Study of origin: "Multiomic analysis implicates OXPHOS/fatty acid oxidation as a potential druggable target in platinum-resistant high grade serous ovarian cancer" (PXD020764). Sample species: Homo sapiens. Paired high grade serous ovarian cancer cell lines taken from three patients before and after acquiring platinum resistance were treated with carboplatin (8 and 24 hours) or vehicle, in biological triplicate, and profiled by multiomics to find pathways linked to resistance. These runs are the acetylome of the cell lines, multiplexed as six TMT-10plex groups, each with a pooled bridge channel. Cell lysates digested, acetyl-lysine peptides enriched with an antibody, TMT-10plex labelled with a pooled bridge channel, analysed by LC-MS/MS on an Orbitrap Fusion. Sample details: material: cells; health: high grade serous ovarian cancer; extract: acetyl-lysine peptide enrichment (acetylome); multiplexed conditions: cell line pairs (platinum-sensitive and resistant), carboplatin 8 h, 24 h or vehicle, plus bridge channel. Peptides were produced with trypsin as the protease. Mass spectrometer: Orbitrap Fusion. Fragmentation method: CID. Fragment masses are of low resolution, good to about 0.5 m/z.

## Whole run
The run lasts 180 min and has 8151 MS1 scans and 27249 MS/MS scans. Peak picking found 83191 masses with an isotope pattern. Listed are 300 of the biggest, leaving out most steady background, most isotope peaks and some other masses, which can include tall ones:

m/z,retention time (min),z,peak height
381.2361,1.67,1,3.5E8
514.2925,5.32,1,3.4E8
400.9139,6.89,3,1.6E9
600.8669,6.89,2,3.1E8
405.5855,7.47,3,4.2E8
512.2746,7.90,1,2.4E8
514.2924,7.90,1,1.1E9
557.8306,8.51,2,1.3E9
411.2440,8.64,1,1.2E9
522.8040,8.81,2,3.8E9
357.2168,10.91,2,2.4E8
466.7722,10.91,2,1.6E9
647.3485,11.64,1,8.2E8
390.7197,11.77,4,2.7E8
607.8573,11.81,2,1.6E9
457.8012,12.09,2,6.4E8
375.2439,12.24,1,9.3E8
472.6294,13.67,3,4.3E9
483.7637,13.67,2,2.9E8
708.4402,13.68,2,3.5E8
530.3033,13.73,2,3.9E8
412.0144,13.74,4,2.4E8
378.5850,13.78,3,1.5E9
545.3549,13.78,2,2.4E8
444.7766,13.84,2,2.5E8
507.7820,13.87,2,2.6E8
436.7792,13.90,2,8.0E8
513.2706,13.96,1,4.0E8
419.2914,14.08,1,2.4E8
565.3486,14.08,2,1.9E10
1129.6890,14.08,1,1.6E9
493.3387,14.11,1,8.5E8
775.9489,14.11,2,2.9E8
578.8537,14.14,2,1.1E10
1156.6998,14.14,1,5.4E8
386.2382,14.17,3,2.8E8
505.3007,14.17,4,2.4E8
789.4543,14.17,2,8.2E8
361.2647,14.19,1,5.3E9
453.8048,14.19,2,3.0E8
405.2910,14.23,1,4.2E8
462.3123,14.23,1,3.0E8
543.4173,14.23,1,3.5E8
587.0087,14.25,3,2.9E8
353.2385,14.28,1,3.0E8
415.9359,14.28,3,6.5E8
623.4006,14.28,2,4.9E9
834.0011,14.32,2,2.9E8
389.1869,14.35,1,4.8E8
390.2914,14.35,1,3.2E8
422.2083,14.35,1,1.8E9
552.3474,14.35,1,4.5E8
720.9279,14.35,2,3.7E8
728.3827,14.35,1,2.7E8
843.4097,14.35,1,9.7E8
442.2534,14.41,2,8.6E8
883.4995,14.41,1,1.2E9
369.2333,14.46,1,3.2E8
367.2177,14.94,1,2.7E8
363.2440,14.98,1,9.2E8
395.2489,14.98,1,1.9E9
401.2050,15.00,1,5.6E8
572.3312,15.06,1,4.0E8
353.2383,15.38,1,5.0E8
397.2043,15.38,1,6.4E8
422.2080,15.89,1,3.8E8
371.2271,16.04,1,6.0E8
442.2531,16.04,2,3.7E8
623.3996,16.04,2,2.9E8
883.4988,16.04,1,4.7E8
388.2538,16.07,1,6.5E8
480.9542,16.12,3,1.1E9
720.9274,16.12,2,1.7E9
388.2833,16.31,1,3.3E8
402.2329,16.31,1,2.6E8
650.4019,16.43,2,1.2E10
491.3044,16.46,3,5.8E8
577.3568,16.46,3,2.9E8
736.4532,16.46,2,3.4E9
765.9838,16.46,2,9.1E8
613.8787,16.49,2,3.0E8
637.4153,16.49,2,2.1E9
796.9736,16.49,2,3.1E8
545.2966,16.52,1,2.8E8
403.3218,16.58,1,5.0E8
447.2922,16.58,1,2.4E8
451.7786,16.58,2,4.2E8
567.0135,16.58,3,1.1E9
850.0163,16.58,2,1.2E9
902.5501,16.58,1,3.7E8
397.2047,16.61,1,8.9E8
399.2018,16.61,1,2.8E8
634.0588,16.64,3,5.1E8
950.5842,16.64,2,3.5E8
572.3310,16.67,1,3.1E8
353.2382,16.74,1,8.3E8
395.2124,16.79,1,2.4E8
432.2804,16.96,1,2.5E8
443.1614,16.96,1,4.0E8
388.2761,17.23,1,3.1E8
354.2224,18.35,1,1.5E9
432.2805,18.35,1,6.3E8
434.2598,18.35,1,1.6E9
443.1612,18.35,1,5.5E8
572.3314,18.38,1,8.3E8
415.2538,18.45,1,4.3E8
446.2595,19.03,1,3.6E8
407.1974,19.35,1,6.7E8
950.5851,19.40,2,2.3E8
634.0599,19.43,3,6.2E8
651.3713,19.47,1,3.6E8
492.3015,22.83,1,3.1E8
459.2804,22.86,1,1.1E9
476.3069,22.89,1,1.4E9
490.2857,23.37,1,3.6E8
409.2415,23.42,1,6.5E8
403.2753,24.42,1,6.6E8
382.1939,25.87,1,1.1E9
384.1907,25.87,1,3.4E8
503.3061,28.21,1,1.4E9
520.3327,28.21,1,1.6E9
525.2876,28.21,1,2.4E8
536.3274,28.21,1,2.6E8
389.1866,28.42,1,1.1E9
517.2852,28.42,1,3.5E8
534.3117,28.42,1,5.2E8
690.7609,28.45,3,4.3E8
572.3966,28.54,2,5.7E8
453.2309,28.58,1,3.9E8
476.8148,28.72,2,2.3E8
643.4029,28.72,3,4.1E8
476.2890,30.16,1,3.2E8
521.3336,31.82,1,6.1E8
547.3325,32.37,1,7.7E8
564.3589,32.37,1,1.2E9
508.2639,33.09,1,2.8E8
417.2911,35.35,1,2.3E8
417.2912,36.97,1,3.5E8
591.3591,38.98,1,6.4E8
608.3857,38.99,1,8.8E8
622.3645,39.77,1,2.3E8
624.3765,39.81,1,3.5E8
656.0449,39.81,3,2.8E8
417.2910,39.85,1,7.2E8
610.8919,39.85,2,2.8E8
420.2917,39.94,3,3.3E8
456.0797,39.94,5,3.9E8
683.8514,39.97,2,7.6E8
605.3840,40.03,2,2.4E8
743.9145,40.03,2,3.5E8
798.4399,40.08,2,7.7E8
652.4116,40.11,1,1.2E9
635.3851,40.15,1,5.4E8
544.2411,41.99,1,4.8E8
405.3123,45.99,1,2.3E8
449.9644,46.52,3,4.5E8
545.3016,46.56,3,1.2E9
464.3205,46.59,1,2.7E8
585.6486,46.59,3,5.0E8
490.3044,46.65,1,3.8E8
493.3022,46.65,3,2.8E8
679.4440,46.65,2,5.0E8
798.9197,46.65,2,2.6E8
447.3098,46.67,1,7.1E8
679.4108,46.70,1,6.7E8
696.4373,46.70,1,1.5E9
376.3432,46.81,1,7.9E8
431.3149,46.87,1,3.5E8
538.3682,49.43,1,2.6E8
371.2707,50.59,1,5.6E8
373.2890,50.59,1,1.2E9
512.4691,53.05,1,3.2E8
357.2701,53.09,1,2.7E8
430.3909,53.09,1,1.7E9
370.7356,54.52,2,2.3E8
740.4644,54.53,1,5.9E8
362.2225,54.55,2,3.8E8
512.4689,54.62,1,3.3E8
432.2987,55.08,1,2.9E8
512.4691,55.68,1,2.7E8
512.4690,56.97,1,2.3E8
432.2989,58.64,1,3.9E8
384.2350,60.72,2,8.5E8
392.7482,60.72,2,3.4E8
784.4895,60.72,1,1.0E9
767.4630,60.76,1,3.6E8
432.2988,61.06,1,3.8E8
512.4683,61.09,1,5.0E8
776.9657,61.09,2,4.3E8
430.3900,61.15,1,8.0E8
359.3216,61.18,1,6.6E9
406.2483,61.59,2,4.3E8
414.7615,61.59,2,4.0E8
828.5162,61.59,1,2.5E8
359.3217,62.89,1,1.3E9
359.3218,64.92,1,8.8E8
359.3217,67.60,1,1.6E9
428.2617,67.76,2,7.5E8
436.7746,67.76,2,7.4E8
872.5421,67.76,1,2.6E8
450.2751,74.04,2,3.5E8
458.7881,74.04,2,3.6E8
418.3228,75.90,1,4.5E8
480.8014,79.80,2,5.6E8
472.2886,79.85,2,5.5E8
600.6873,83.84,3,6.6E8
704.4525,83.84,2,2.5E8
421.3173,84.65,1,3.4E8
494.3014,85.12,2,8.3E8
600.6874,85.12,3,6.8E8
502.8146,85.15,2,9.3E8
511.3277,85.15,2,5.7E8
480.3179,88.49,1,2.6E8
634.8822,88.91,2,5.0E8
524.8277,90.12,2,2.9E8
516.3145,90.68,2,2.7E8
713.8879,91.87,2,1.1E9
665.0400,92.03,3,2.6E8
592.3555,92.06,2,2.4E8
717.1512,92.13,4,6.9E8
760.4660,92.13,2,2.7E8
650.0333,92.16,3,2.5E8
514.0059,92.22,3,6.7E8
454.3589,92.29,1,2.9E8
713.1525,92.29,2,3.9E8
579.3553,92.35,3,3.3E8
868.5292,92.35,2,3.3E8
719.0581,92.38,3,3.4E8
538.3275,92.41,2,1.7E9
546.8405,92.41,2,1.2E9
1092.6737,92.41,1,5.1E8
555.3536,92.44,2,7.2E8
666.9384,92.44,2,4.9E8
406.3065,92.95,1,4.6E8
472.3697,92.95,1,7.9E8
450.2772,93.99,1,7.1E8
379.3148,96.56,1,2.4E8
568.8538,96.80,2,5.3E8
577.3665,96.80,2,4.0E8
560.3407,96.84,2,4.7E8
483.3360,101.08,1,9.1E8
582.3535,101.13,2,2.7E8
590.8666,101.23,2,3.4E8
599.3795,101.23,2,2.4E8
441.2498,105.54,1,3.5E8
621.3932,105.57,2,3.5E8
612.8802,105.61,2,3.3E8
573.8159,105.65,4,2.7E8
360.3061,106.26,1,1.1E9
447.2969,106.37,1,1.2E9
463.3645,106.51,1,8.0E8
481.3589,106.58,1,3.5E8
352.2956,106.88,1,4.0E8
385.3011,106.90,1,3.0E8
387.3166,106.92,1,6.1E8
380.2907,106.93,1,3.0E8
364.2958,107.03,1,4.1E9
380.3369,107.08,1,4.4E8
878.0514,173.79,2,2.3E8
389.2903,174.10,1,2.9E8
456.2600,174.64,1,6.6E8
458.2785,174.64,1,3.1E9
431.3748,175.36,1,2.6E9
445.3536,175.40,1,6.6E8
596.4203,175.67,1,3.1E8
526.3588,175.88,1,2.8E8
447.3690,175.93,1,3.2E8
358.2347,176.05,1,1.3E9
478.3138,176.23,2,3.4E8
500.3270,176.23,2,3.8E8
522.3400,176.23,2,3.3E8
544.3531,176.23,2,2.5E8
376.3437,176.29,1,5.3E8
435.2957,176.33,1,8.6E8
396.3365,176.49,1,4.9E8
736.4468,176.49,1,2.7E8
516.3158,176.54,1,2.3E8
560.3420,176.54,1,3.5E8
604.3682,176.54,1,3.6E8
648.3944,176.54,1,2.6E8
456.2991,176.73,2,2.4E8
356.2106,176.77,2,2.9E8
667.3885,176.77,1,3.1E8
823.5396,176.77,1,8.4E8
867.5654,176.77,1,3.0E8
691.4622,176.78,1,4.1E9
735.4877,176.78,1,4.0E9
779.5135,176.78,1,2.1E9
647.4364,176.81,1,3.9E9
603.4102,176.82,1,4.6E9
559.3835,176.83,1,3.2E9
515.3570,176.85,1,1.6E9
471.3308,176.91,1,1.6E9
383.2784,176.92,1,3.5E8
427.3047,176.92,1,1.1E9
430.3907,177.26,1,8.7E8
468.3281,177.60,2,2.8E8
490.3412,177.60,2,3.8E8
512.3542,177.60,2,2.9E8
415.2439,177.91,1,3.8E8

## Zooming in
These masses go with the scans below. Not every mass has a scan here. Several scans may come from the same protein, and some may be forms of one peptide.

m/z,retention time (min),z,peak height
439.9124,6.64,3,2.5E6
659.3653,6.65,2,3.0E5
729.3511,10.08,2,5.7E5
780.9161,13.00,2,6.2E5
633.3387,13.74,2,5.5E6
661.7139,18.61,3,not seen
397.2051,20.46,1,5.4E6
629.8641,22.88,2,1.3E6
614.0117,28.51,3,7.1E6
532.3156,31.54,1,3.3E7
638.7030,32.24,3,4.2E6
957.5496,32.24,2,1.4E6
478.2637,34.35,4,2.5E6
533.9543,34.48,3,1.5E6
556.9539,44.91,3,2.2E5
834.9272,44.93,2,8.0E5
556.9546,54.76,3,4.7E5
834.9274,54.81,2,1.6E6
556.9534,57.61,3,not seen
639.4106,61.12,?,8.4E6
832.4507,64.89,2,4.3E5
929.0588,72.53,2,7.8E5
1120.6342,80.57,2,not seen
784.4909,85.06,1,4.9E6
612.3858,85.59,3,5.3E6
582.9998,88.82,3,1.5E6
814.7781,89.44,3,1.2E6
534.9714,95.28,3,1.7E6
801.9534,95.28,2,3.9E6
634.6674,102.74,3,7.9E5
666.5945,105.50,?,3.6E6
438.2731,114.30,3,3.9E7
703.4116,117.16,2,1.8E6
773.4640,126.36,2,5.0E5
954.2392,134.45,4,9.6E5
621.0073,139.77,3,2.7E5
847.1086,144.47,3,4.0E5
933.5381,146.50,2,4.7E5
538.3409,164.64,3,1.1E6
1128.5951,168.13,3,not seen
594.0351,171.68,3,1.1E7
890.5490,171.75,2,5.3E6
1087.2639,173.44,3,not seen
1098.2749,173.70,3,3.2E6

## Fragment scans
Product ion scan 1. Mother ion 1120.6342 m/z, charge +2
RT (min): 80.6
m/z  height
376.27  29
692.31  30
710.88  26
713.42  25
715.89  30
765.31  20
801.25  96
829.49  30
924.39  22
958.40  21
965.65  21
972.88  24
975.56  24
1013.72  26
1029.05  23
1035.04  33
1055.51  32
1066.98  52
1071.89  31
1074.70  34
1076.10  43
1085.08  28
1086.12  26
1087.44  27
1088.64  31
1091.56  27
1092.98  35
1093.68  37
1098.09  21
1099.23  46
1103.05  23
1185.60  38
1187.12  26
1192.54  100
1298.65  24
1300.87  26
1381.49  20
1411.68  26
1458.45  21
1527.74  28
Peak assignments:
- 376.27: y1
- 713.42: b5
- 829.49: y5
- 958.40: y6
- 1055.51: b8
- 1071.89: y7
- 1185.60: y8
- 1300.87: y9
- 1411.68: b11
- 1527.74: y11
Match: [TMT6plex]-NSNPALNDNLEK[Acetyl]GLLK[TMT6plex]
Match confidence: good, 90%
Protein: Chloride intracellular channel protein 1 (CLIC1, O00299)

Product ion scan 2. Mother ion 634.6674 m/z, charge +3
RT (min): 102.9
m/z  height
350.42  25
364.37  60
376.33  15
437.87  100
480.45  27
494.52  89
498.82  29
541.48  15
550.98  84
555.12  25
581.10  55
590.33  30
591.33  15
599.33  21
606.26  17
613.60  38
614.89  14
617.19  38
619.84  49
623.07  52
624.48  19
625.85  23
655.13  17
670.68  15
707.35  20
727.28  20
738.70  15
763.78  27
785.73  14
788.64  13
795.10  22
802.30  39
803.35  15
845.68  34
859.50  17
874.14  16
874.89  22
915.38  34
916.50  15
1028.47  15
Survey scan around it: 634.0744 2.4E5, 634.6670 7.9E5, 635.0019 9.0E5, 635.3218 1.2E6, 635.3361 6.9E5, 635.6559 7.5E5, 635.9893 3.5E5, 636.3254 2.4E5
Peak assignments:
- 364.37: b4^2
- 437.87: b5^2
- 494.52: b6^2
- 550.98: b7^2
- 590.33: b3
- 591.33: b3 M+1
- 624.48: b8^2
- 655.13: y6
- 727.28: b4
- 738.70: b10^2
- 802.30: y7
- 803.35: y7 M+1
- 845.68: b12^2
- 874.14: b13^2
- 915.38: y8
- 916.50: y8 M+1
- 1028.47: y9
Match: [TMT6plex]-VNFHFILFNNVDGH
Match confidence: firm, 99%
Protein: Ubiquitin carboxyl-terminal hydrolase isozyme L1 (UCHL1, P09936)

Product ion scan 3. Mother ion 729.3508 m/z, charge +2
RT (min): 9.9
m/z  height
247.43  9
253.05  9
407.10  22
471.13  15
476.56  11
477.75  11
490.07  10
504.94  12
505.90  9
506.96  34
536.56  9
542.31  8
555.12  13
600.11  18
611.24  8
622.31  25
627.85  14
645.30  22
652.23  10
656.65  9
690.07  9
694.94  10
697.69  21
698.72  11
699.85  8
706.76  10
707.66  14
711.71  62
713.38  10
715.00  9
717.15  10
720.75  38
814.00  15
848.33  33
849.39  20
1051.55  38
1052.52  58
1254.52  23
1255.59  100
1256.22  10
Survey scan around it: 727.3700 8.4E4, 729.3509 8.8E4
Peak assignments: nothing assigned
Match: unknown

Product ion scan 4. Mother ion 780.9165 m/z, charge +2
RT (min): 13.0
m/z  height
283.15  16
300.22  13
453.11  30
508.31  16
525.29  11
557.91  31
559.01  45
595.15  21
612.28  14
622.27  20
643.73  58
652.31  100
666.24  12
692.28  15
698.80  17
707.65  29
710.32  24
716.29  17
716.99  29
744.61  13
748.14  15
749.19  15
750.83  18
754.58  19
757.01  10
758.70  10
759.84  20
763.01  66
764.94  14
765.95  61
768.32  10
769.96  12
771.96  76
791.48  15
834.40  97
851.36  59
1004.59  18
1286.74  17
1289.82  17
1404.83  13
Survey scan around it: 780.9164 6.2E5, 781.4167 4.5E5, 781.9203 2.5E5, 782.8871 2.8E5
Peak assignments:
- 508.31: y4-NH3
- 525.29: y4
- 612.28: y5
- 652.31: y12^2
- 692.28: b6-H2O
- 707.65: y13-H2O^2
- 710.32: b6
- 754.58: y7
- 771.96: precursor-H2O^2
- 851.36: y8
- 1004.59: y9-NH3
- 1286.74: y12-NH3
- 1289.82: b12
Match: [Acetyl]-SQPGQK[Acetyl]PAASPRPR
Match confidence: firm, 99%
Protein: Isoform 5 of Calpastatin (CAST, P20810-5)

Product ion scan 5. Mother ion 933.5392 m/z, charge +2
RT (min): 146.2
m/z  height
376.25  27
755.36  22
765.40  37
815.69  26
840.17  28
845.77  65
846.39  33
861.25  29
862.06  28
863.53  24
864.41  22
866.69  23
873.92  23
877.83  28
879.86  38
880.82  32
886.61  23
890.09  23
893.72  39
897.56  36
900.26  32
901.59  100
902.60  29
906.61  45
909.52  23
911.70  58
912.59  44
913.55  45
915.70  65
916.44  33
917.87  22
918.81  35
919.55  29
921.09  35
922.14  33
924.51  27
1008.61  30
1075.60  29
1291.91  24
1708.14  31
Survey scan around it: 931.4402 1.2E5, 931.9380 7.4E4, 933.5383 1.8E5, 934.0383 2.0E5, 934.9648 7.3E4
Peak assignments:
- 863.53: a6
- 924.51: precursor-H2O^2
- 1075.60: b8
- 1291.91: y11
Match: [TMT6plex]-PTFSQTIALLNIYR
Match confidence: tentative, 60%
Protein: Splicing factor U2AF 35 kDa subunit (U2AF1, Q01081), if the peptide is right

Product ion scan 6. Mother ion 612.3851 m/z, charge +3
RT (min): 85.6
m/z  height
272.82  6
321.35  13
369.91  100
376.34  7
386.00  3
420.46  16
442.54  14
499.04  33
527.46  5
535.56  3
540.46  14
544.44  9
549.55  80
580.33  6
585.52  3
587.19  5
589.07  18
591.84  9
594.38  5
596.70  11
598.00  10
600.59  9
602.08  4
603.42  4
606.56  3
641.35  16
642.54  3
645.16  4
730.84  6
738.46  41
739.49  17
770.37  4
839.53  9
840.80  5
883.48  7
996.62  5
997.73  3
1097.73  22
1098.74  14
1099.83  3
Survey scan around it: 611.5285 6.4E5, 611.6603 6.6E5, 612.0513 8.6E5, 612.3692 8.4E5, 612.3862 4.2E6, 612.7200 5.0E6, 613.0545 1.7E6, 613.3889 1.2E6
Peak assignments:
- 272.82: y3^2
- 321.35: y4^2
- 369.91: y5^2
- 376.34: y1
- 386.00: b5^2
- 420.46: y6^2
- 442.54: b6^2
- 499.04: b7^2
- 527.46: y3-NH3
- 540.46: b8-H2O^2
- 544.44: y3
- 549.55: b8^2
- 589.07: b9-H2O^2
- 598.00: b9^2
- 606.56: precursor-H2O^3
- 641.35: y4
- 642.54: y4 M+1
- 738.46: y5
- 739.49: y5 M+1
- 770.37: b5
- 839.53: y6
- 883.48: b6
- 996.62: b7
- 997.73: b7 M+1
- 1097.73: b8
- 1098.74: b8 M+1
Match: [TMT6plex]-GK[Acetyl]LEAIITPPPAK[TMT6plex]
Match confidence: firm, 99%
Protein: Core histone macro-H2A.1 (MACROH2A1, O75367)

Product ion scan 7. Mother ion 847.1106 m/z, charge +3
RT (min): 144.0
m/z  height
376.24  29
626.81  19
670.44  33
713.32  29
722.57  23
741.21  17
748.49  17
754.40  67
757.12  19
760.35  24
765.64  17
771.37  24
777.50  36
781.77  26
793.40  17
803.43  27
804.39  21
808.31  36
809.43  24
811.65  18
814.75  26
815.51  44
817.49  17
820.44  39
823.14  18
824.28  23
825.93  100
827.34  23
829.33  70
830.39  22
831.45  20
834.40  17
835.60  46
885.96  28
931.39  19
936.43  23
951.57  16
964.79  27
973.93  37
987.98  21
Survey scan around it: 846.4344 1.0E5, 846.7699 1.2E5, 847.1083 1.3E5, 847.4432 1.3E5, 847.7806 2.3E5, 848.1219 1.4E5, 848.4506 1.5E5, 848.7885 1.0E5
Peak assignments:
- 376.24: y1
- 626.81: b10^2
- 670.44: b11^2
- 951.57: y6-H2O
- 973.93: b16^2
Match: [TMT6plex]-AASVFVLYATSC[Carbamidomethyl]ANNFAM[Oxidation]K[TMT6plex]
Match confidence: tentative, 60%
Protein: DNA polymerase epsilon subunit 3 (POLE3, Q9NRF9), if the peptide is right

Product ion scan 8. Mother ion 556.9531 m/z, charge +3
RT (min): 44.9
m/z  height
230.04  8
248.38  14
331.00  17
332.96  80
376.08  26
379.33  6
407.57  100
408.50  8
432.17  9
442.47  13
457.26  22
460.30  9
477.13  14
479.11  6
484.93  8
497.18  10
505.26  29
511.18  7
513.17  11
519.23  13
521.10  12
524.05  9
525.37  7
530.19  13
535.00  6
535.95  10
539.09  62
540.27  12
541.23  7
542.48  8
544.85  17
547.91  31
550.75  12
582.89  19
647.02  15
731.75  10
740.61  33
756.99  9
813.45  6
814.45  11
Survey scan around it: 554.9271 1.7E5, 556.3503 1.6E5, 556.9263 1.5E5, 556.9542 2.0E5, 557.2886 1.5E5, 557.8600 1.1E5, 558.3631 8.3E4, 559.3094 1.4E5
Peak assignments:
- 376.08: y1
- 460.30: b7-H2O^2
- 505.26: y2
- 519.23: b4
- 582.89: b9^2
- 740.61: y10^2
Match: [Acetyl]-M[Oxidation]QSNK[Acetyl]TFNLEK[TMT6plex]
Match confidence: good, 90%
Protein: Non-POU domain-containing octamer-binding protein (NONO, Q15233)

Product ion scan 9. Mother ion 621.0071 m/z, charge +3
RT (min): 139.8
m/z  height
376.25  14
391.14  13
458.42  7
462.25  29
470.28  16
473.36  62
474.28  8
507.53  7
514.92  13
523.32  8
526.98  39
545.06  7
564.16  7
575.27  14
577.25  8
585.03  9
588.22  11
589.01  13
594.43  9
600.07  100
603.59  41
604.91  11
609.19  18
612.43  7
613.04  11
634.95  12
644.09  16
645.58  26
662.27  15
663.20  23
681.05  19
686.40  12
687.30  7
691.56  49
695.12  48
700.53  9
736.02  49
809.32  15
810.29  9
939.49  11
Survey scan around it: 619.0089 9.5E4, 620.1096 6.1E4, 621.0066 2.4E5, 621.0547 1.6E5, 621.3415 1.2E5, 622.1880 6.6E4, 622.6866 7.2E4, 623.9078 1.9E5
Peak assignments:
- 391.14: y3
- 526.98: b7^2
- 575.27: y5
- 600.07: b8^2
- 612.43: y11-H2O^2
- 634.95: b9-H2O^2
- 644.09: b9^2
- 662.27: y6
- 691.56: b10-H2O^2
- 700.53: b10^2
- 736.02: b11^2
- 809.32: y7
- 810.29: y7 M+1
- 939.49: b6
Match: [TMT6plex]-QYVYGVLFSLAESR
Match confidence: good, 90%
Protein: Constitutive coactivator of PPAR-gamma-like protein 1 (FAM120A, Q9NZB2)

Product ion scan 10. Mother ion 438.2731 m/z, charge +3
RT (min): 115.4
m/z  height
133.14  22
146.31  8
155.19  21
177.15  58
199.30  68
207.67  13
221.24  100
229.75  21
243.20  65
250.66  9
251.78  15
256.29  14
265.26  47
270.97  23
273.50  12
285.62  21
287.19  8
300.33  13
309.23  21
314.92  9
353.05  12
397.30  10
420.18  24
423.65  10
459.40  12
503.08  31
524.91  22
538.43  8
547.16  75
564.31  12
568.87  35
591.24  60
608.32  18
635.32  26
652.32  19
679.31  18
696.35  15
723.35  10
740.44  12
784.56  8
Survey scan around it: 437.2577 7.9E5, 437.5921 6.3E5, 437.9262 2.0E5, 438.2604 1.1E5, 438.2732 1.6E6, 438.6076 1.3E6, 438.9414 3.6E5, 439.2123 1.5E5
Peak assignments: nothing assigned
Match: unknown

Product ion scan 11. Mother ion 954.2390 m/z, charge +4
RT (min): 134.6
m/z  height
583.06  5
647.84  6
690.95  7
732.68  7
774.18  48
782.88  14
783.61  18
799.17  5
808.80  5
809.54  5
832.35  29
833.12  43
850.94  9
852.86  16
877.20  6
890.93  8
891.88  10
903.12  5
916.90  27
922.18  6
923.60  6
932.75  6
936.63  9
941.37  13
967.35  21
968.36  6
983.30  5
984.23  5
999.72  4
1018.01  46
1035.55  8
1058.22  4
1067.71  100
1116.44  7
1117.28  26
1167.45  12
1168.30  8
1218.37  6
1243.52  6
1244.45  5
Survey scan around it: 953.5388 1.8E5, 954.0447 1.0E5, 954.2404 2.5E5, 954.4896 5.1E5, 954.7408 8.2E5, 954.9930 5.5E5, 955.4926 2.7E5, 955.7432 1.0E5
Peak assignments:
- 852.86: y16^2
- 890.93: b13^2
- 916.90: y17^2
- 967.35: y18^2
- 1018.01: y19^2
- 1035.55: b6
- 1167.45: y22^2
Match: [TMT6plex]-YWSQQIEESTTVVTTQSAEVGAAETTLTELRR
Match confidence: good, 90%
Protein: Keratin, type I cytoskeletal 18 (KRT18, P05783) (or a close relative)

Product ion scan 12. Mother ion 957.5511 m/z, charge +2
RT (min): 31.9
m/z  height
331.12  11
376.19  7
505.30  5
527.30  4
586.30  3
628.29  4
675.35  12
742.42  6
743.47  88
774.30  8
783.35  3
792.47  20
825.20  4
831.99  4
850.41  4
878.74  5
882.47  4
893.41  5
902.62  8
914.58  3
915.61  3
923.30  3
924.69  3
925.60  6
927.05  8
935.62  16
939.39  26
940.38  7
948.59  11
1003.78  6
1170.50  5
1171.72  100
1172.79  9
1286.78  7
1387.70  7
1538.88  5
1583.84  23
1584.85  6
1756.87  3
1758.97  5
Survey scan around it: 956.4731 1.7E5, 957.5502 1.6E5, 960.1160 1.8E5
Peak assignments:
- 331.12: b1
- 376.19: y1
- 505.30: y2
- 527.30: b3
- 586.30: y9^2
- 628.29: b4
- 675.35: y3
- 743.47: b5
- 774.30: y4
- 792.47: y13^2
- 893.41: b7-H2O
- 902.62: y6
- 948.59: precursor-H2O^2
- 1003.78: y7
- 1171.72: y9
- 1172.79: y9 M+1
- 1286.78: y10
- 1387.70: y11
- 1538.88: b13
- 1583.84: y13
- 1584.85: y13 M+1
Match: [TMT6plex]-TPVTDPATGAVK[Acetyl]EK[TMT6plex]
Match confidence: firm, 99%
Protein: Very long-chain specific acyl-CoA dehydrogenase, mitochondrial (ACADVL, P49748)

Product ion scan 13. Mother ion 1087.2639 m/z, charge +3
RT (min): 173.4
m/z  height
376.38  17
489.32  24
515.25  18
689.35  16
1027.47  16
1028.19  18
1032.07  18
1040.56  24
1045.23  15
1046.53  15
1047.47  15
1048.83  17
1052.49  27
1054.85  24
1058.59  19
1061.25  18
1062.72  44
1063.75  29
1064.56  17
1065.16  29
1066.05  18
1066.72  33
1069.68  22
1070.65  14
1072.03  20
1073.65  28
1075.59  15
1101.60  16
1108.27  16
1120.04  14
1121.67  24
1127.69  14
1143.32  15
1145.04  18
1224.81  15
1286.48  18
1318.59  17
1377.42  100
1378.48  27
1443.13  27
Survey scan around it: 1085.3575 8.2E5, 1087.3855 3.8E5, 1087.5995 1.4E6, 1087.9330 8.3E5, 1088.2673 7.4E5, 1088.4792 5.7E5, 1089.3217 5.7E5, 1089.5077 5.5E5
Peak assignments:
- 376.38: y1
- 489.32: y2
- 515.25: b3
- 689.35: y4
- 1073.65: b8
- 1101.60: y7
- 1145.04: y19^2 or b20^2
- 1286.48: b22^2
- 1318.59: b11
- 1377.42: b24-H2O^2
- 1443.13: b25^2
Match: [TMT6plex]-GEVPC[Carbamidomethyl]TVTSASPLEEATLSELK[Acetyl]TVLK[TMT6plex]
Match confidence: good, 90%
Protein: ATP synthase peripheral stalk subunit OSCP, mitochondrial (ATP5PO, P48047)

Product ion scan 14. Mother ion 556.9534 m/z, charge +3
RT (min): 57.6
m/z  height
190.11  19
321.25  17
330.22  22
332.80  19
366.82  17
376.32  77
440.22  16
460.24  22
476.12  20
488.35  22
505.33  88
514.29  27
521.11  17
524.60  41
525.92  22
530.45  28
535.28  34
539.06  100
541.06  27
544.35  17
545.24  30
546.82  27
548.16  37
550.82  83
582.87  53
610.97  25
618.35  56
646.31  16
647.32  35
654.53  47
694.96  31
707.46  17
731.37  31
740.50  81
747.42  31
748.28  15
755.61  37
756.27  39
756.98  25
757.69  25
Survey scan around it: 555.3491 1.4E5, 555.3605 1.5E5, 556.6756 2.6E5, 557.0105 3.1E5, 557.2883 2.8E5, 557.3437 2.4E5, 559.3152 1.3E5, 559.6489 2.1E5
Same precursor as scan 8, but 13 min later. The peaks in common include that scan's b9^2, y1, y2 and y10^2.
Peak assignments:
- 190.11: b1
- 366.82: y4^2
- 376.32: y1
- 440.22: y5^2
- 460.24: b7-H2O^2
- 505.33: y2
- 582.87: b9^2
- 618.35: y3
- 647.32: b10^2
- 740.50: y10^2
Match: [Acetyl]-M[Oxidation]QSNK[Acetyl]TFNLEK[TMT6plex]
Match confidence: firm, 98%
Protein: Non-POU domain-containing octamer-binding protein (NONO, Q15233)

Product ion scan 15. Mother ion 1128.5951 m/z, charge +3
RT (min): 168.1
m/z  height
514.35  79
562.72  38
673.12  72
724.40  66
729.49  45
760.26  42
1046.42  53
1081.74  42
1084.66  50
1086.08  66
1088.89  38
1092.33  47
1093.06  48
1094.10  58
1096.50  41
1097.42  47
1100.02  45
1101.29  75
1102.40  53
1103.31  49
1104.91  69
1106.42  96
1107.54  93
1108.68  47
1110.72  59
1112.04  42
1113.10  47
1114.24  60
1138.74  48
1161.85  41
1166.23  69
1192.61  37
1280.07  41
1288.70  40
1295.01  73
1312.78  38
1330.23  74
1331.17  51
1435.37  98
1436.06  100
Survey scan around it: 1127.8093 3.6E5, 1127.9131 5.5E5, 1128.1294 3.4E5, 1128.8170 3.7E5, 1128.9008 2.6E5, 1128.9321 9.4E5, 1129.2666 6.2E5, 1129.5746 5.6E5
Peak assignments:
- 514.35: y5
- 724.40: y7
- 760.26: b5
- 1046.42: y10
- 1104.91: b18^2
- 1112.04: y20^2
- 1288.70: y12
- 1295.01: b21^2
- 1330.23: b22^2
- 1435.37: b24^2
Match: [TMT6plex]-IC[Carbamidomethyl]GLSPTTTLAIYFEVVNQHNAPIPQGGR via the M+1 peak
Match confidence: fair, 70%
Protein: Protein transport protein Sec23A (SEC23A, Q15436), if the peptide is right

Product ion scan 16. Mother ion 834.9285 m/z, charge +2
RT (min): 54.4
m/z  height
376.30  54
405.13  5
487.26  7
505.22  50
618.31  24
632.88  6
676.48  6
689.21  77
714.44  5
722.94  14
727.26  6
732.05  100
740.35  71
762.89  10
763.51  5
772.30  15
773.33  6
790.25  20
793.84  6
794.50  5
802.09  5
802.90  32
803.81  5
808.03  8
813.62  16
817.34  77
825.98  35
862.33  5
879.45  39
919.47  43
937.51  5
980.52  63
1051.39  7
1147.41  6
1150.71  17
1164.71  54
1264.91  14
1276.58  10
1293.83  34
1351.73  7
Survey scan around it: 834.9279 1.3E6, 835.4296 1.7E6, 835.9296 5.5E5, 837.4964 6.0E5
Same neutral mass as scan 14, in a different charge state, but 3 min earlier. Shared peaks include scan 14's y1, y2, y3 and y10^2.
Peak assignments:
- 376.30: y1
- 405.13: b3
- 487.26: y2-H2O
- 505.22: y2
- 618.31: y3
- 632.88: y8^2
- 676.48: y9^2
- 689.21: b5
- 714.44: y4-H2O
- 740.35: y10^2
- 772.30: b6-H2O
- 790.25: b6
- 825.98: precursor-H2O^2
- 879.45: y5
- 937.51: b7
- 980.52: y6
- 1051.39: b8
- 1147.41: b9-NH3
- 1150.71: y7
- 1276.58: b10-NH3
- 1351.73: y9
Match: [Acetyl]-M[Oxidation]QSNK[Acetyl]TFNLEK[TMT6plex]
Match confidence: firm, 99%
Protein: Non-POU domain-containing octamer-binding protein (NONO, Q15233)

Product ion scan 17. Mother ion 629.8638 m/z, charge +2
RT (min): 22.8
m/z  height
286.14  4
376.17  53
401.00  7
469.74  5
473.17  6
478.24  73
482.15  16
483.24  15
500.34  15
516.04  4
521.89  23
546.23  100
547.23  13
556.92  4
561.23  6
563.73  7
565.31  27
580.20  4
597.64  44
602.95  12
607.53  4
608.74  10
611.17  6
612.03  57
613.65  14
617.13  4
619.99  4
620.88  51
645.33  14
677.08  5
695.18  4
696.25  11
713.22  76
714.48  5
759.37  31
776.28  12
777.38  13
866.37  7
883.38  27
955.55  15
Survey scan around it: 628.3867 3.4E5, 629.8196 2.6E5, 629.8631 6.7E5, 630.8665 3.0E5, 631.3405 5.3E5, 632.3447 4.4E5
Peak assignments:
- 286.14: b3-H2O
- 376.17: y1
- 401.00: b4
- 478.24: y6^2
- 482.15: b5-H2O
- 521.89: y7^2
- 546.23: y2
- 547.23: y2 M+1
- 565.31: y8^2
- 620.88: precursor-H2O^2
- 645.33: y3
- 695.18: b7-H2O
- 696.25: b7-NH3
- 713.22: b7
- 759.37: y4
- 866.37: b8-NH3
- 883.38: b8
- 955.55: y6
Match: [Acetyl]-SSSPVNVK[Acetyl]K[TMT6plex]
Match confidence: firm, 99%
Protein: Heterogeneous nuclear ribonucleoprotein U (HNRNPU, Q00839)

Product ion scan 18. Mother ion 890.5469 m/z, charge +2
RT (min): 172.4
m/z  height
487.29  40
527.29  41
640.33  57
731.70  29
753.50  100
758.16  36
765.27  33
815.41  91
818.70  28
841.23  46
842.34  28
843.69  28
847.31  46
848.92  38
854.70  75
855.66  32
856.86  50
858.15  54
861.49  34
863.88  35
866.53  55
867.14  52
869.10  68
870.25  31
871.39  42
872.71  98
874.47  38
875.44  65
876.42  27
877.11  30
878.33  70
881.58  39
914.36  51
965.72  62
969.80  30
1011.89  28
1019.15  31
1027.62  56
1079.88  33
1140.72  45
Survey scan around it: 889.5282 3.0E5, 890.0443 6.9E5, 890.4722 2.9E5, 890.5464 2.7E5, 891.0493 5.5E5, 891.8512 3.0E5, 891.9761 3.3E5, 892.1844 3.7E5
Peak assignments:
- 487.29: y4
- 527.29: b3
- 640.33: b4
- 731.70: y14-H2O^2
- 753.50: b5
- 758.16: y7
- 815.41: y8
- 866.53: b6
- 881.58: precursor-H2O^2
- 914.36: y9
- 965.72: b7
- 1027.62: y10
- 1079.88: b9
- 1140.72: y11
Match: [TMT6plex]-ALLLLLVGGVDQSPR
Match confidence: firm, 99%
Protein: DNA replication licensing factor MCM7 (MCM7, P33993)

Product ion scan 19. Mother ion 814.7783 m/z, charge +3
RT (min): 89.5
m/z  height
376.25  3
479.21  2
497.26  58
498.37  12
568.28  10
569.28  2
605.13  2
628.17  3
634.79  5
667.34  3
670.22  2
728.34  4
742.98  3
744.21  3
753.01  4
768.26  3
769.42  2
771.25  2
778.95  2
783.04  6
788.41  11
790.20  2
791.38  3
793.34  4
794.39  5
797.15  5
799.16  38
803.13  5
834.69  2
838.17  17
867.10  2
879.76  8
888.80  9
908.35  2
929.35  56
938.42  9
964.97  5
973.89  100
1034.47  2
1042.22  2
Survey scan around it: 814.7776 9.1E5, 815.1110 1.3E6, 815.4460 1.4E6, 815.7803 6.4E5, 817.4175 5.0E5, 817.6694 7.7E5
Peak assignments:
- 479.21: y5-H2O
- 497.26: y5
- 498.37: y5 M+1
- 568.28: y6
- 569.28: y6 M+1
- 667.34: y7
- 728.34: b5
- 753.01: b13^2
- 768.26: y8
- 769.42: y8 M+1
- 788.41: b14^2
- 838.17: b15^2
- 879.76: b16-H2O^2 or b16-NH3^2
- 888.80: b16^2
- 929.35: b17-H2O^2 or b17-NH3^2
- 938.42: y10 or b17^2
- 973.89: b18^2
Match: [TMT6plex]-EAAGK[Acetyl]SSGPTSLFAVTVAPPGAR
Match confidence: good, 90%
Protein: Heterogeneous nuclear ribonucleoprotein U (HNRNPU, Q00839)

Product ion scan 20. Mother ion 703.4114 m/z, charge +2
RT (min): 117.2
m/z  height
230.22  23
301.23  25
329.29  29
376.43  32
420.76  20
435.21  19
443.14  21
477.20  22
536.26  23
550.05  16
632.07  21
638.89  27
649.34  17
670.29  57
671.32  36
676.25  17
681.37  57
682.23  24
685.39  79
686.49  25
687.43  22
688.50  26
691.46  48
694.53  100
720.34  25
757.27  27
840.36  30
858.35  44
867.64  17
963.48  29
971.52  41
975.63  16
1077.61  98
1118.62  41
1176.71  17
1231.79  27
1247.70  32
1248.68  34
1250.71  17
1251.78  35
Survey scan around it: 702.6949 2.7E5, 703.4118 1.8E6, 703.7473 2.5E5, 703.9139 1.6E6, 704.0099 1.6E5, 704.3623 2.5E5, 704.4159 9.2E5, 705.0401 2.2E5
Peak assignments:
- 301.23: a1
- 329.29: b1
- 435.21: y3
- 443.14: b2
- 649.34: y5
- 694.53: precursor-H2O^2
- 720.34: y6
- 757.27: b5
- 840.36: b6-H2O
- 858.35: b6
- 963.48: y8
- 971.52: b7
- 1077.61: y9
- 1118.62: b8
- 1231.79: b9
Match: [TMT6plex]-VNGWATLFLR
Match confidence: firm, 99%
Protein: Integrin alpha-3 (ITGA3, P26006)

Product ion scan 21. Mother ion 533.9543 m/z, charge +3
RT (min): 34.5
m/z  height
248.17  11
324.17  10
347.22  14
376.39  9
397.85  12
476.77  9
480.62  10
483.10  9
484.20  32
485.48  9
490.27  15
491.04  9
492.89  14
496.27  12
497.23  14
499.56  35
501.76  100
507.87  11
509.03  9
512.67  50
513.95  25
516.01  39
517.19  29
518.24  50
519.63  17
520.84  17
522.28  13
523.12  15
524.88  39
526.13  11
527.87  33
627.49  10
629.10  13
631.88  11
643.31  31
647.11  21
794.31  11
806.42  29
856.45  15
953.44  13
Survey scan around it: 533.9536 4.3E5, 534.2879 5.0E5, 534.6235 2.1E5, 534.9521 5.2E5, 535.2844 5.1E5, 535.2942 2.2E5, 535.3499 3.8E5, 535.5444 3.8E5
Peak assignments:
- 324.17: y5^2
- 347.22: y3
- 397.85: y6^2
- 484.20: y4
- 497.23: b3-H2O
- 507.87: y8^2
- 527.87: precursor-H2O^3
- 627.49: b9^2
- 643.31: b5
- 647.11: y5
- 794.31: y6
- 806.42: b6
- 953.44: b7
Match: [TMT6plex]-AITAGYFYHTAR
Match confidence: firm, 99%
Protein: Pre-mRNA-splicing factor ATP-dependent RNA helicase DHX16 (DHX16, O60231)

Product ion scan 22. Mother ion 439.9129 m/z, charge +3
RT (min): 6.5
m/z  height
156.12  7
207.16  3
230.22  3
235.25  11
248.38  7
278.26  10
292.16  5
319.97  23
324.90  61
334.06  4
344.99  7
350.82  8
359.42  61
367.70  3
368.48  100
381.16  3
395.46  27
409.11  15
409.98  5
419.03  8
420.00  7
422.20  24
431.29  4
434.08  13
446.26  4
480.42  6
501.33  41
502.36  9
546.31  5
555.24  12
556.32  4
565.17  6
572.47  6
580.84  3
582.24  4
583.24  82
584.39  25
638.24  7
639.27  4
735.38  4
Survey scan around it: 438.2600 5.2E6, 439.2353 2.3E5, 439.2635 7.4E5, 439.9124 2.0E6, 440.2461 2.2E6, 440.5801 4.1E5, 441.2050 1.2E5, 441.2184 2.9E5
Peak assignments:
- 319.97: y5^2
- 368.48: y6^2
- 409.11: b5^2
- 434.08: precursor-H2O^3
- 446.26: b2
- 480.42: y8^2
- 501.33: y4
- 502.36: y4 M+1
- 555.24: a3
- 565.17: b3-H2O
- 572.47: b8^2
- 583.24: b3
- 584.39: b3 M+1
- 638.24: y5
- 639.27: y5 M+1
- 735.38: y6
Match: [TMT6plex]-ESHPHGVK[Acetyl]R
Match confidence: firm, 99%
Protein: Small acidic protein (SMAP, O00193)

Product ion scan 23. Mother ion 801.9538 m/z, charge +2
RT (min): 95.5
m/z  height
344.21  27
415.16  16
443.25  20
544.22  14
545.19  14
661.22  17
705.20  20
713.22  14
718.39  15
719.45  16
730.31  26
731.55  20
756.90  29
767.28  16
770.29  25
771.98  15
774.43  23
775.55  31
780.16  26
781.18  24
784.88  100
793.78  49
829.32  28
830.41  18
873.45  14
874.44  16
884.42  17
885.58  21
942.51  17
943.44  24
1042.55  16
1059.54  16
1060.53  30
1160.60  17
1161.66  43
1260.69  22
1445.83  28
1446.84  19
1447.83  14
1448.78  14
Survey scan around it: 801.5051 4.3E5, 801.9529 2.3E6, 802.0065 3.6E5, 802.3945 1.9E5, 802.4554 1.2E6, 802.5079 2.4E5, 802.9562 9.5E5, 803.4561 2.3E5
Peak assignments:
- 344.21: b1
- 415.16: a2
- 443.25: b2
- 544.22: b3 or y4-H2O
- 661.22: y5
- 713.22: b4-NH3
- 730.31: b4
- 774.43: y6
- 793.78: precursor-NH3^2
- 829.32: b5
- 830.41: b5 M+1
- 873.45: y7
- 942.51: b6
- 1042.55: y8-NH3
- 1059.54: y8
- 1160.60: y9
Match: [TMT6plex]-NVTWVIVNLC[Carbamidomethyl]R
Match confidence: firm, 99%
Protein: Importin subunit alpha-4 (KPNA3, O00505)

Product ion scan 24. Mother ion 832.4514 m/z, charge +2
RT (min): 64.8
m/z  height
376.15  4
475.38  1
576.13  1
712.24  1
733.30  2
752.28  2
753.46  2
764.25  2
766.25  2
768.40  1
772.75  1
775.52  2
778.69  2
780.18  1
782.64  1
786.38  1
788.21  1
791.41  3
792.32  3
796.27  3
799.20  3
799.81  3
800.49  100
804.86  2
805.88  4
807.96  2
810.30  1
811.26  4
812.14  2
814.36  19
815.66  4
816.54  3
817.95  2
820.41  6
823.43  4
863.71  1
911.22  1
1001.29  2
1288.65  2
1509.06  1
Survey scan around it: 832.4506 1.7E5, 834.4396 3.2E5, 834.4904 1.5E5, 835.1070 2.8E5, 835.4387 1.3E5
Peak assignments:
- 376.15: y1
- 753.46: y4
- 823.43: precursor-H2O^2
Match: [TMT6plex]-SNYK[Acetyl]M[Oxidation]MFVK[TMT6plex]
Match confidence: good, 85%
Protein: Small acidic protein (SMAP, O00193)

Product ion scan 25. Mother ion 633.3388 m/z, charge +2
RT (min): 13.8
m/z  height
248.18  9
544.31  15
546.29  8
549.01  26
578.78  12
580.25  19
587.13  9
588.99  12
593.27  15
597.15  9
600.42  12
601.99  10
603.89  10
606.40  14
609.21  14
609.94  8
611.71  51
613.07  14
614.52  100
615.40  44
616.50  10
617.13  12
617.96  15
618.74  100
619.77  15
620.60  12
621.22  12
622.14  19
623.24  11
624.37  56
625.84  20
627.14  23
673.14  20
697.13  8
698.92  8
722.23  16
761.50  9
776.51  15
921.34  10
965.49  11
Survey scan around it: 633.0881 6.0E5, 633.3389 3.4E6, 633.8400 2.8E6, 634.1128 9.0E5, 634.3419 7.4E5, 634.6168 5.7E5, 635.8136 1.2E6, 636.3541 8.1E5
Peak assignments:
- 544.31: y4
- 593.27: b3
- 624.37: precursor-H2O^2
- 673.14: y5
- 722.23: b4
- 921.34: b6
- 965.49: y7
Match: [TMT6plex]-AYEEAQK[Acetyl]R
Match confidence: good, 90%
Protein: Pre-mRNA-splicing factor ATP-dependent RNA helicase DHX16 (DHX16, O60231)

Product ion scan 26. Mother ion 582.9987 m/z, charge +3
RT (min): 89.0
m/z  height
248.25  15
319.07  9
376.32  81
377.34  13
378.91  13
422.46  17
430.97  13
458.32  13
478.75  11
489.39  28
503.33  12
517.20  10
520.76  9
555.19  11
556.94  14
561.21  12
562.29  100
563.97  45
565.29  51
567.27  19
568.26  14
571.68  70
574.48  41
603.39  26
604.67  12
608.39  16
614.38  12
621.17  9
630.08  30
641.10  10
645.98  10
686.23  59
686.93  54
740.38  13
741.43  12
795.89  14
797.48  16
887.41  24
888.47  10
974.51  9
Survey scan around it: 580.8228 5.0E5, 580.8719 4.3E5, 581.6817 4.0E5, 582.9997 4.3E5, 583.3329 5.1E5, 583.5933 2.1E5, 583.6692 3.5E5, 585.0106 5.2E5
Peak assignments:
- 376.32: y1
- 430.97: y5^2
- 478.75: b6-H2O^2
- 489.39: y2
- 563.97: b7-H2O^2
- 603.39: y3
- 604.67: y8^2
- 630.08: b8^2
- 686.23: y9^2 or b9^2
- 740.38: b4
- 887.41: b5
- 888.47: b5 M+1
- 974.51: b6
Match: [TMT6plex]-FYEAFSK[Acetyl]NLK[TMT6plex]
Match confidence: firm, 99%
Protein: Heat shock protein HSP 90-beta (HSP90AB1, P08238)

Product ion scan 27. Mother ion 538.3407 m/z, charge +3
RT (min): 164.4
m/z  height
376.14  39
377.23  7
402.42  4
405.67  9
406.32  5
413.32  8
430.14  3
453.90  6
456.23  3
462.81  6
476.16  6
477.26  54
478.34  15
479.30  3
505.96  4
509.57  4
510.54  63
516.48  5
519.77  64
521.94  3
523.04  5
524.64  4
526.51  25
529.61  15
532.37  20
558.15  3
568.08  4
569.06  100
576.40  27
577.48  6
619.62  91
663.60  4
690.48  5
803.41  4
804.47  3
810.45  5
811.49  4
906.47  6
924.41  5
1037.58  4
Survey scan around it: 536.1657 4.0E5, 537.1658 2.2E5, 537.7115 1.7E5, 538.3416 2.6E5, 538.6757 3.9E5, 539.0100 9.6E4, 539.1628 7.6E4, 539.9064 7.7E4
Peak assignments:
- 376.14: y1
- 462.81: b6^2
- 477.26: y2
- 478.34: y2 M+1
- 505.96: y7^2
- 510.54: b7-H2O^2
- 519.77: b7^2
- 532.37: precursor-H2O^3
- 569.06: b8^2
- 576.40: y3
- 577.48: y3 M+1
- 619.62: b9^2
- 906.47: b6-H2O
- 924.41: b6
- 1037.58: b7
Match: [TMT6plex]-FLLFSSLVTK[TMT6plex]
Match confidence: firm, 99%
Protein: BOS complex subunit NOMO1 (NOMO1, Q15155) (or a close relative)

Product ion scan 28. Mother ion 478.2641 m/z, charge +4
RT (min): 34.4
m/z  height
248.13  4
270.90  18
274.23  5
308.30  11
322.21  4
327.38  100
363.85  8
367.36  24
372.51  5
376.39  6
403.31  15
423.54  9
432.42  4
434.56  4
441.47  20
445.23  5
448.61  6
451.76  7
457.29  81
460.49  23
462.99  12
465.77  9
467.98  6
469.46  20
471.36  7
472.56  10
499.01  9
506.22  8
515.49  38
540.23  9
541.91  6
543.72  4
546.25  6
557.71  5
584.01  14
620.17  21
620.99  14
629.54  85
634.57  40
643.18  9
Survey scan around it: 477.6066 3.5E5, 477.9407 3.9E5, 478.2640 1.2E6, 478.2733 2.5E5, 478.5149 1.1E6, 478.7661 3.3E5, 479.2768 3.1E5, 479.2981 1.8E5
Peak assignments:
- 270.90: y4^2
- 274.23: y2
- 322.21: b3^2
- 327.38: y5^2
- 367.36: b1
- 403.31: y3
- 423.54: y10^3
- 441.47: y7^2
- 499.01: y8^2
- 515.49: b6^2 or y12^3
- 540.23: y4
- 584.01: y9^2
- 629.54: b8^2
- 634.57: y10^2
Match: [TMT6plex]-HLYTK[Acetyl]DIDIHEVR
Match confidence: firm, 99%
Protein: Heterogeneous nuclear ribonucleoprotein U (HNRNPU, Q00839)

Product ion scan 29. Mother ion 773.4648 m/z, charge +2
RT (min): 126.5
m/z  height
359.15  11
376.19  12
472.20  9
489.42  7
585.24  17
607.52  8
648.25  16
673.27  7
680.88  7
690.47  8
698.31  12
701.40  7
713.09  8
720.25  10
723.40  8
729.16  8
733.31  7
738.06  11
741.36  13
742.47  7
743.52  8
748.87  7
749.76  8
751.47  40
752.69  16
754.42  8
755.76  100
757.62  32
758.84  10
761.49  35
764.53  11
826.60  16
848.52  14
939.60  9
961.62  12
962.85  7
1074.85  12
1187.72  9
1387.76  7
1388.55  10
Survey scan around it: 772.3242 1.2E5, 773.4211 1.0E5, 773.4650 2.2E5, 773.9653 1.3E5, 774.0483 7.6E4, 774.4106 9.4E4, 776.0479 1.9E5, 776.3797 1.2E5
Peak assignments:
- 359.15: b1
- 472.20: b2
- 585.24: b3
- 607.52: y5
- 698.31: b4
- 720.25: y6
- 764.53: precursor-H2O^2
- 826.60: b5
- 848.52: y7
- 939.60: b6
- 961.62: y8
- 1074.85: y9
- 1187.72: y10
Match: [TMT6plex]-ELLIQIFSTPR
Match confidence: firm, 99%
Protein: Ribosome biogenesis protein BRX1 homolog (BRIX1, Q8TDN6)

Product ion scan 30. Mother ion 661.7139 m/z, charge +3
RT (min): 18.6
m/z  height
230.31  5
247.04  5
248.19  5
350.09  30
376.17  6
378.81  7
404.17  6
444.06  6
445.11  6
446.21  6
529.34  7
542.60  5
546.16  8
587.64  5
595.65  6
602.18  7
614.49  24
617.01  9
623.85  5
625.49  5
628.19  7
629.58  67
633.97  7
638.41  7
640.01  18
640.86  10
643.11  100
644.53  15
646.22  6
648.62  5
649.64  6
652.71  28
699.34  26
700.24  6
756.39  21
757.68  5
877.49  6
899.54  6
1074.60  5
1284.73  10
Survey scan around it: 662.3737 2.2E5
Peak assignments:
- 350.09: y4^2 or b4^2
- 376.17: y1
- 378.81: y5^2
- 529.34: b8^2
- 602.18: y3
- 614.49: b9^2
- 643.11: y10^2 or b10^2
- 699.34: y4 or b4
- 756.39: y5
- 899.54: b6
- 1284.73: y10 or b10
Match: [TMT6plex]-NVQQTVSAK[Acetyl]GPPEK[TMT6plex]
Match confidence: good, 90%
Protein: Mediator of RNA polymerase II transcription subunit 6 (MED6, O75586)

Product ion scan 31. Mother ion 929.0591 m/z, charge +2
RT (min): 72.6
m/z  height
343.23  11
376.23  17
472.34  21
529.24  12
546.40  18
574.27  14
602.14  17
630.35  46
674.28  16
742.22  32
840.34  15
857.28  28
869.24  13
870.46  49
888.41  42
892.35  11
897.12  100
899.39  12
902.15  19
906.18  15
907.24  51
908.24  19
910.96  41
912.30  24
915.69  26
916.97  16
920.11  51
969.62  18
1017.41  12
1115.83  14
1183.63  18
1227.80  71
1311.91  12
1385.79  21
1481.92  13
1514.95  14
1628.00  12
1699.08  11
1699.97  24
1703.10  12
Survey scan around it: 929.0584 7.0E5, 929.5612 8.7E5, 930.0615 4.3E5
Peak assignments:
- 343.23: b1
- 376.23: y1
- 472.34: b2
- 529.24: b3
- 546.40: y2
- 630.35: b4
- 674.28: y3
- 840.34: b6
- 870.46: y5-H2O
- 888.41: y5
- 920.11: precursor-H2O^2
- 969.62: b7
- 1017.41: y6
- 1183.63: b9
- 1227.80: y8
- 1311.91: b10
- 1385.79: y10
- 1481.92: b11
- 1514.95: y11
Match: [TMT6plex]-IEGTPLETIQK[Acetyl]K[TMT6plex]
Match confidence: firm, 99%
Protein: NADH dehydrogenase [ubiquinone] 1 beta subcomplex subunit 3 (NDUFB3, O43676)

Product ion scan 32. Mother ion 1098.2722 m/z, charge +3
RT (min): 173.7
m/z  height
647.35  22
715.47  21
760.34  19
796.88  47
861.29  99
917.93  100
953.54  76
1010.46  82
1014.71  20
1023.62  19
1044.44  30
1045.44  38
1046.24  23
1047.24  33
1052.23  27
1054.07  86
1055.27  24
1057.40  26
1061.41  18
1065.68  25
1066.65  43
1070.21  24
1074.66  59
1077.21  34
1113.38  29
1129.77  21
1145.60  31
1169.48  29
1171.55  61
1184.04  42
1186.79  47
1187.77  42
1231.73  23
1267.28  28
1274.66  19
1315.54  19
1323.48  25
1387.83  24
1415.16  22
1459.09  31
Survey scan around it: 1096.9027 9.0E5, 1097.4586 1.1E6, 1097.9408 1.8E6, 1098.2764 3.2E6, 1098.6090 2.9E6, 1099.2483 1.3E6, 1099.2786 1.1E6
Peak assignments:
- 647.35: y4
- 715.47: b11^2
- 760.34: y5
- 796.88: b12^2
- 861.29: b13^2
- 917.93: b14^2
- 953.54: b15^2
- 1010.46: b16^2
- 1054.07: b17^2
- 1065.68: y17-H2O^2
- 1074.66: y17^2
- 1145.60: b9
- 1186.79: y9
- 1187.77: y9 M+1
- 1231.73: b20^2
- 1267.28: b21^2
- 1274.66: b10-H2O
- 1387.83: y11
- 1415.16: b24-H2O^2 or b24-NH3^2
- 1459.09: y12 or b25^2
Match: [TMT6plex]-LGLALN[Deamidated]FSVFHYEIANSPEEAISLAK[TMT6plex]
Match confidence: fair, 75%
Protein: 14-3-3 protein sigma (SFN, P31947), if the peptide is right

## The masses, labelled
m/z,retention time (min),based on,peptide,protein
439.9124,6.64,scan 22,[TMT6plex]-ESHPHGVK[Acetyl]R,SMAP
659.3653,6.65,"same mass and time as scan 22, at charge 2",[TMT6plex]-ESHPHGVK[Acetyl]R,SMAP
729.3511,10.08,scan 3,unknown,-
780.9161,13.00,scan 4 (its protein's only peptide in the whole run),[Acetyl]-SQPGQK[Acetyl]PAASPRPR,CAST (rests on one peptide)
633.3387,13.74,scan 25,[TMT6plex]-AYEEAQK[Acetyl]R,DHX16
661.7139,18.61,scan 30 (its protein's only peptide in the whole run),[TMT6plex]-NVQQTVSAK[Acetyl]GPPEK[TMT6plex],MED6 (rests on one peptide)
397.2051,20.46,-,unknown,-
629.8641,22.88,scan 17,[Acetyl]-SSSPVNVK[Acetyl]K[TMT6plex],HNRNPU
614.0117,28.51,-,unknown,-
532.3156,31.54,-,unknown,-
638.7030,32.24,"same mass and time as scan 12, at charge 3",[TMT6plex]-TPVTDPATGAVK[Acetyl]EK[TMT6plex],ACADVL
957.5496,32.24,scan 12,[TMT6plex]-TPVTDPATGAVK[Acetyl]EK[TMT6plex],ACADVL
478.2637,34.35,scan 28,[TMT6plex]-HLYTK[Acetyl]DIDIHEVR,HNRNPU
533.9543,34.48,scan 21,[TMT6plex]-AITAGYFYHTAR,DHX16
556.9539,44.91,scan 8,[Acetyl]-M[Oxidation]QSNK[Acetyl]TFNLEK[TMT6plex],NONO
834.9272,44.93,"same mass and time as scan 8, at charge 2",[Acetyl]-M[Oxidation]QSNK[Acetyl]TFNLEK[TMT6plex],NONO
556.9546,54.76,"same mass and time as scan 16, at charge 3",[Acetyl]-M[Oxidation]QSNK[Acetyl]TFNLEK[TMT6plex],NONO
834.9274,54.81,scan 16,[Acetyl]-M[Oxidation]QSNK[Acetyl]TFNLEK[TMT6plex],NONO
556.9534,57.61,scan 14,[Acetyl]-M[Oxidation]QSNK[Acetyl]TFNLEK[TMT6plex],NONO
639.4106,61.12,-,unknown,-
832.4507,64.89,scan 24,[TMT6plex]-SNYK[Acetyl]M[Oxidation]MFVK[TMT6plex],SMAP
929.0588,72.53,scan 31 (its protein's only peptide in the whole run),[TMT6plex]-IEGTPLETIQK[Acetyl]K[TMT6plex],NDUFB3 (rests on one peptide)
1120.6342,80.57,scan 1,[TMT6plex]-NSNPALNDNLEK[Acetyl]GLLK[TMT6plex],CLIC1
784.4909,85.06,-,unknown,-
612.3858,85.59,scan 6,[TMT6plex]-GK[Acetyl]LEAIITPPPAK[TMT6plex],MACROH2A1
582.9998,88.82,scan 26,[TMT6plex]-FYEAFSK[Acetyl]NLK[TMT6plex],HSP90AB1
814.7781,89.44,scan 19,[TMT6plex]-EAAGK[Acetyl]SSGPTSLFAVTVAPPGAR,HNRNPU
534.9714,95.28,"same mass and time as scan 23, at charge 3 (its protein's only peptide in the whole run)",[TMT6plex]-NVTWVIVNLC[Carbamidomethyl]R,KPNA3 (rests on one peptide)
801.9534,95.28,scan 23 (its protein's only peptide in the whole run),[TMT6plex]-NVTWVIVNLC[Carbamidomethyl]R,KPNA3 (rests on one peptide)
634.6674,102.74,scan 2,[TMT6plex]-VNFHFILFNNVDGH,UCHL1
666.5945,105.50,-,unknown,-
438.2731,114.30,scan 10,"likely an ethoxylated polymer, in a series with steps of C2H4O",-
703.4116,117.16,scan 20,[TMT6plex]-VNGWATLFLR,ITGA3
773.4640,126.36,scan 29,[TMT6plex]-ELLIQIFSTPR,BRIX1
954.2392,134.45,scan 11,[TMT6plex]-YWSQQIEESTTVVTTQSAEVGAAETTLTELRR,KRT18 (or a close relative)
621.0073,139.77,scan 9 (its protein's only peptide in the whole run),[TMT6plex]-QYVYGVLFSLAESR,FAM120A (rests on one peptide)
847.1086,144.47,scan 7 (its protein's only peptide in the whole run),[TMT6plex]-AASVFVLYATSC[Carbamidomethyl]ANNFAM[Oxidation]K[TMT6plex] (uncertain),"POLE3, if the peptide is right (rests on one peptide)"
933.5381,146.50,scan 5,[TMT6plex]-PTFSQTIALLNIYR (uncertain),"U2AF1, if the peptide is right"
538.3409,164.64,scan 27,[TMT6plex]-FLLFSSLVTK[TMT6plex],NOMO1 (or a close relative)
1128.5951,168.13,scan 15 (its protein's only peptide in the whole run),[TMT6plex]-IC[Carbamidomethyl]GLSPTTTLAIYFEVVNQHNAPIPQGGR via the M+1 peak (uncertain),"SEC23A, if the peptide is right (rests on one peptide)"
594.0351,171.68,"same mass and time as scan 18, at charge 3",[TMT6plex]-ALLLLLVGGVDQSPR,MCM7
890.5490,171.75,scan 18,[TMT6plex]-ALLLLLVGGVDQSPR,MCM7
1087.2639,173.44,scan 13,[TMT6plex]-GEVPC[Carbamidomethyl]TVTSASPLEEATLSELK[Acetyl]TVLK[TMT6plex],ATP5PO
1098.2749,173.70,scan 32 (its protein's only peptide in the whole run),[TMT6plex]-LGLALN[Deamidated]FSVFHYEIANSPEEAISLAK[TMT6plex] (uncertain),"SFN, if the peptide is right (rests on one peptide)"

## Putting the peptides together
- Scans 17, 19 and 28: 3 peptides of Heterogeneous nuclear ribonucleoprotein U (HNRNPU, Q00839). These scans cover residues 2-10, 182-204 and 348-360 of its 825 residues.
- Scans 21 and 25: 2 peptides of Pre-mRNA-splicing factor ATP-dependent RNA helicase DHX16 (DHX16, O60231). These scans cover residues 204-211 and 942-953 of its 1041 residues.
- Scans 22 and 24: 2 peptides of Small acidic protein (SMAP, O00193). These scans cover residues 6-14 and 171-179 of its 183 residues.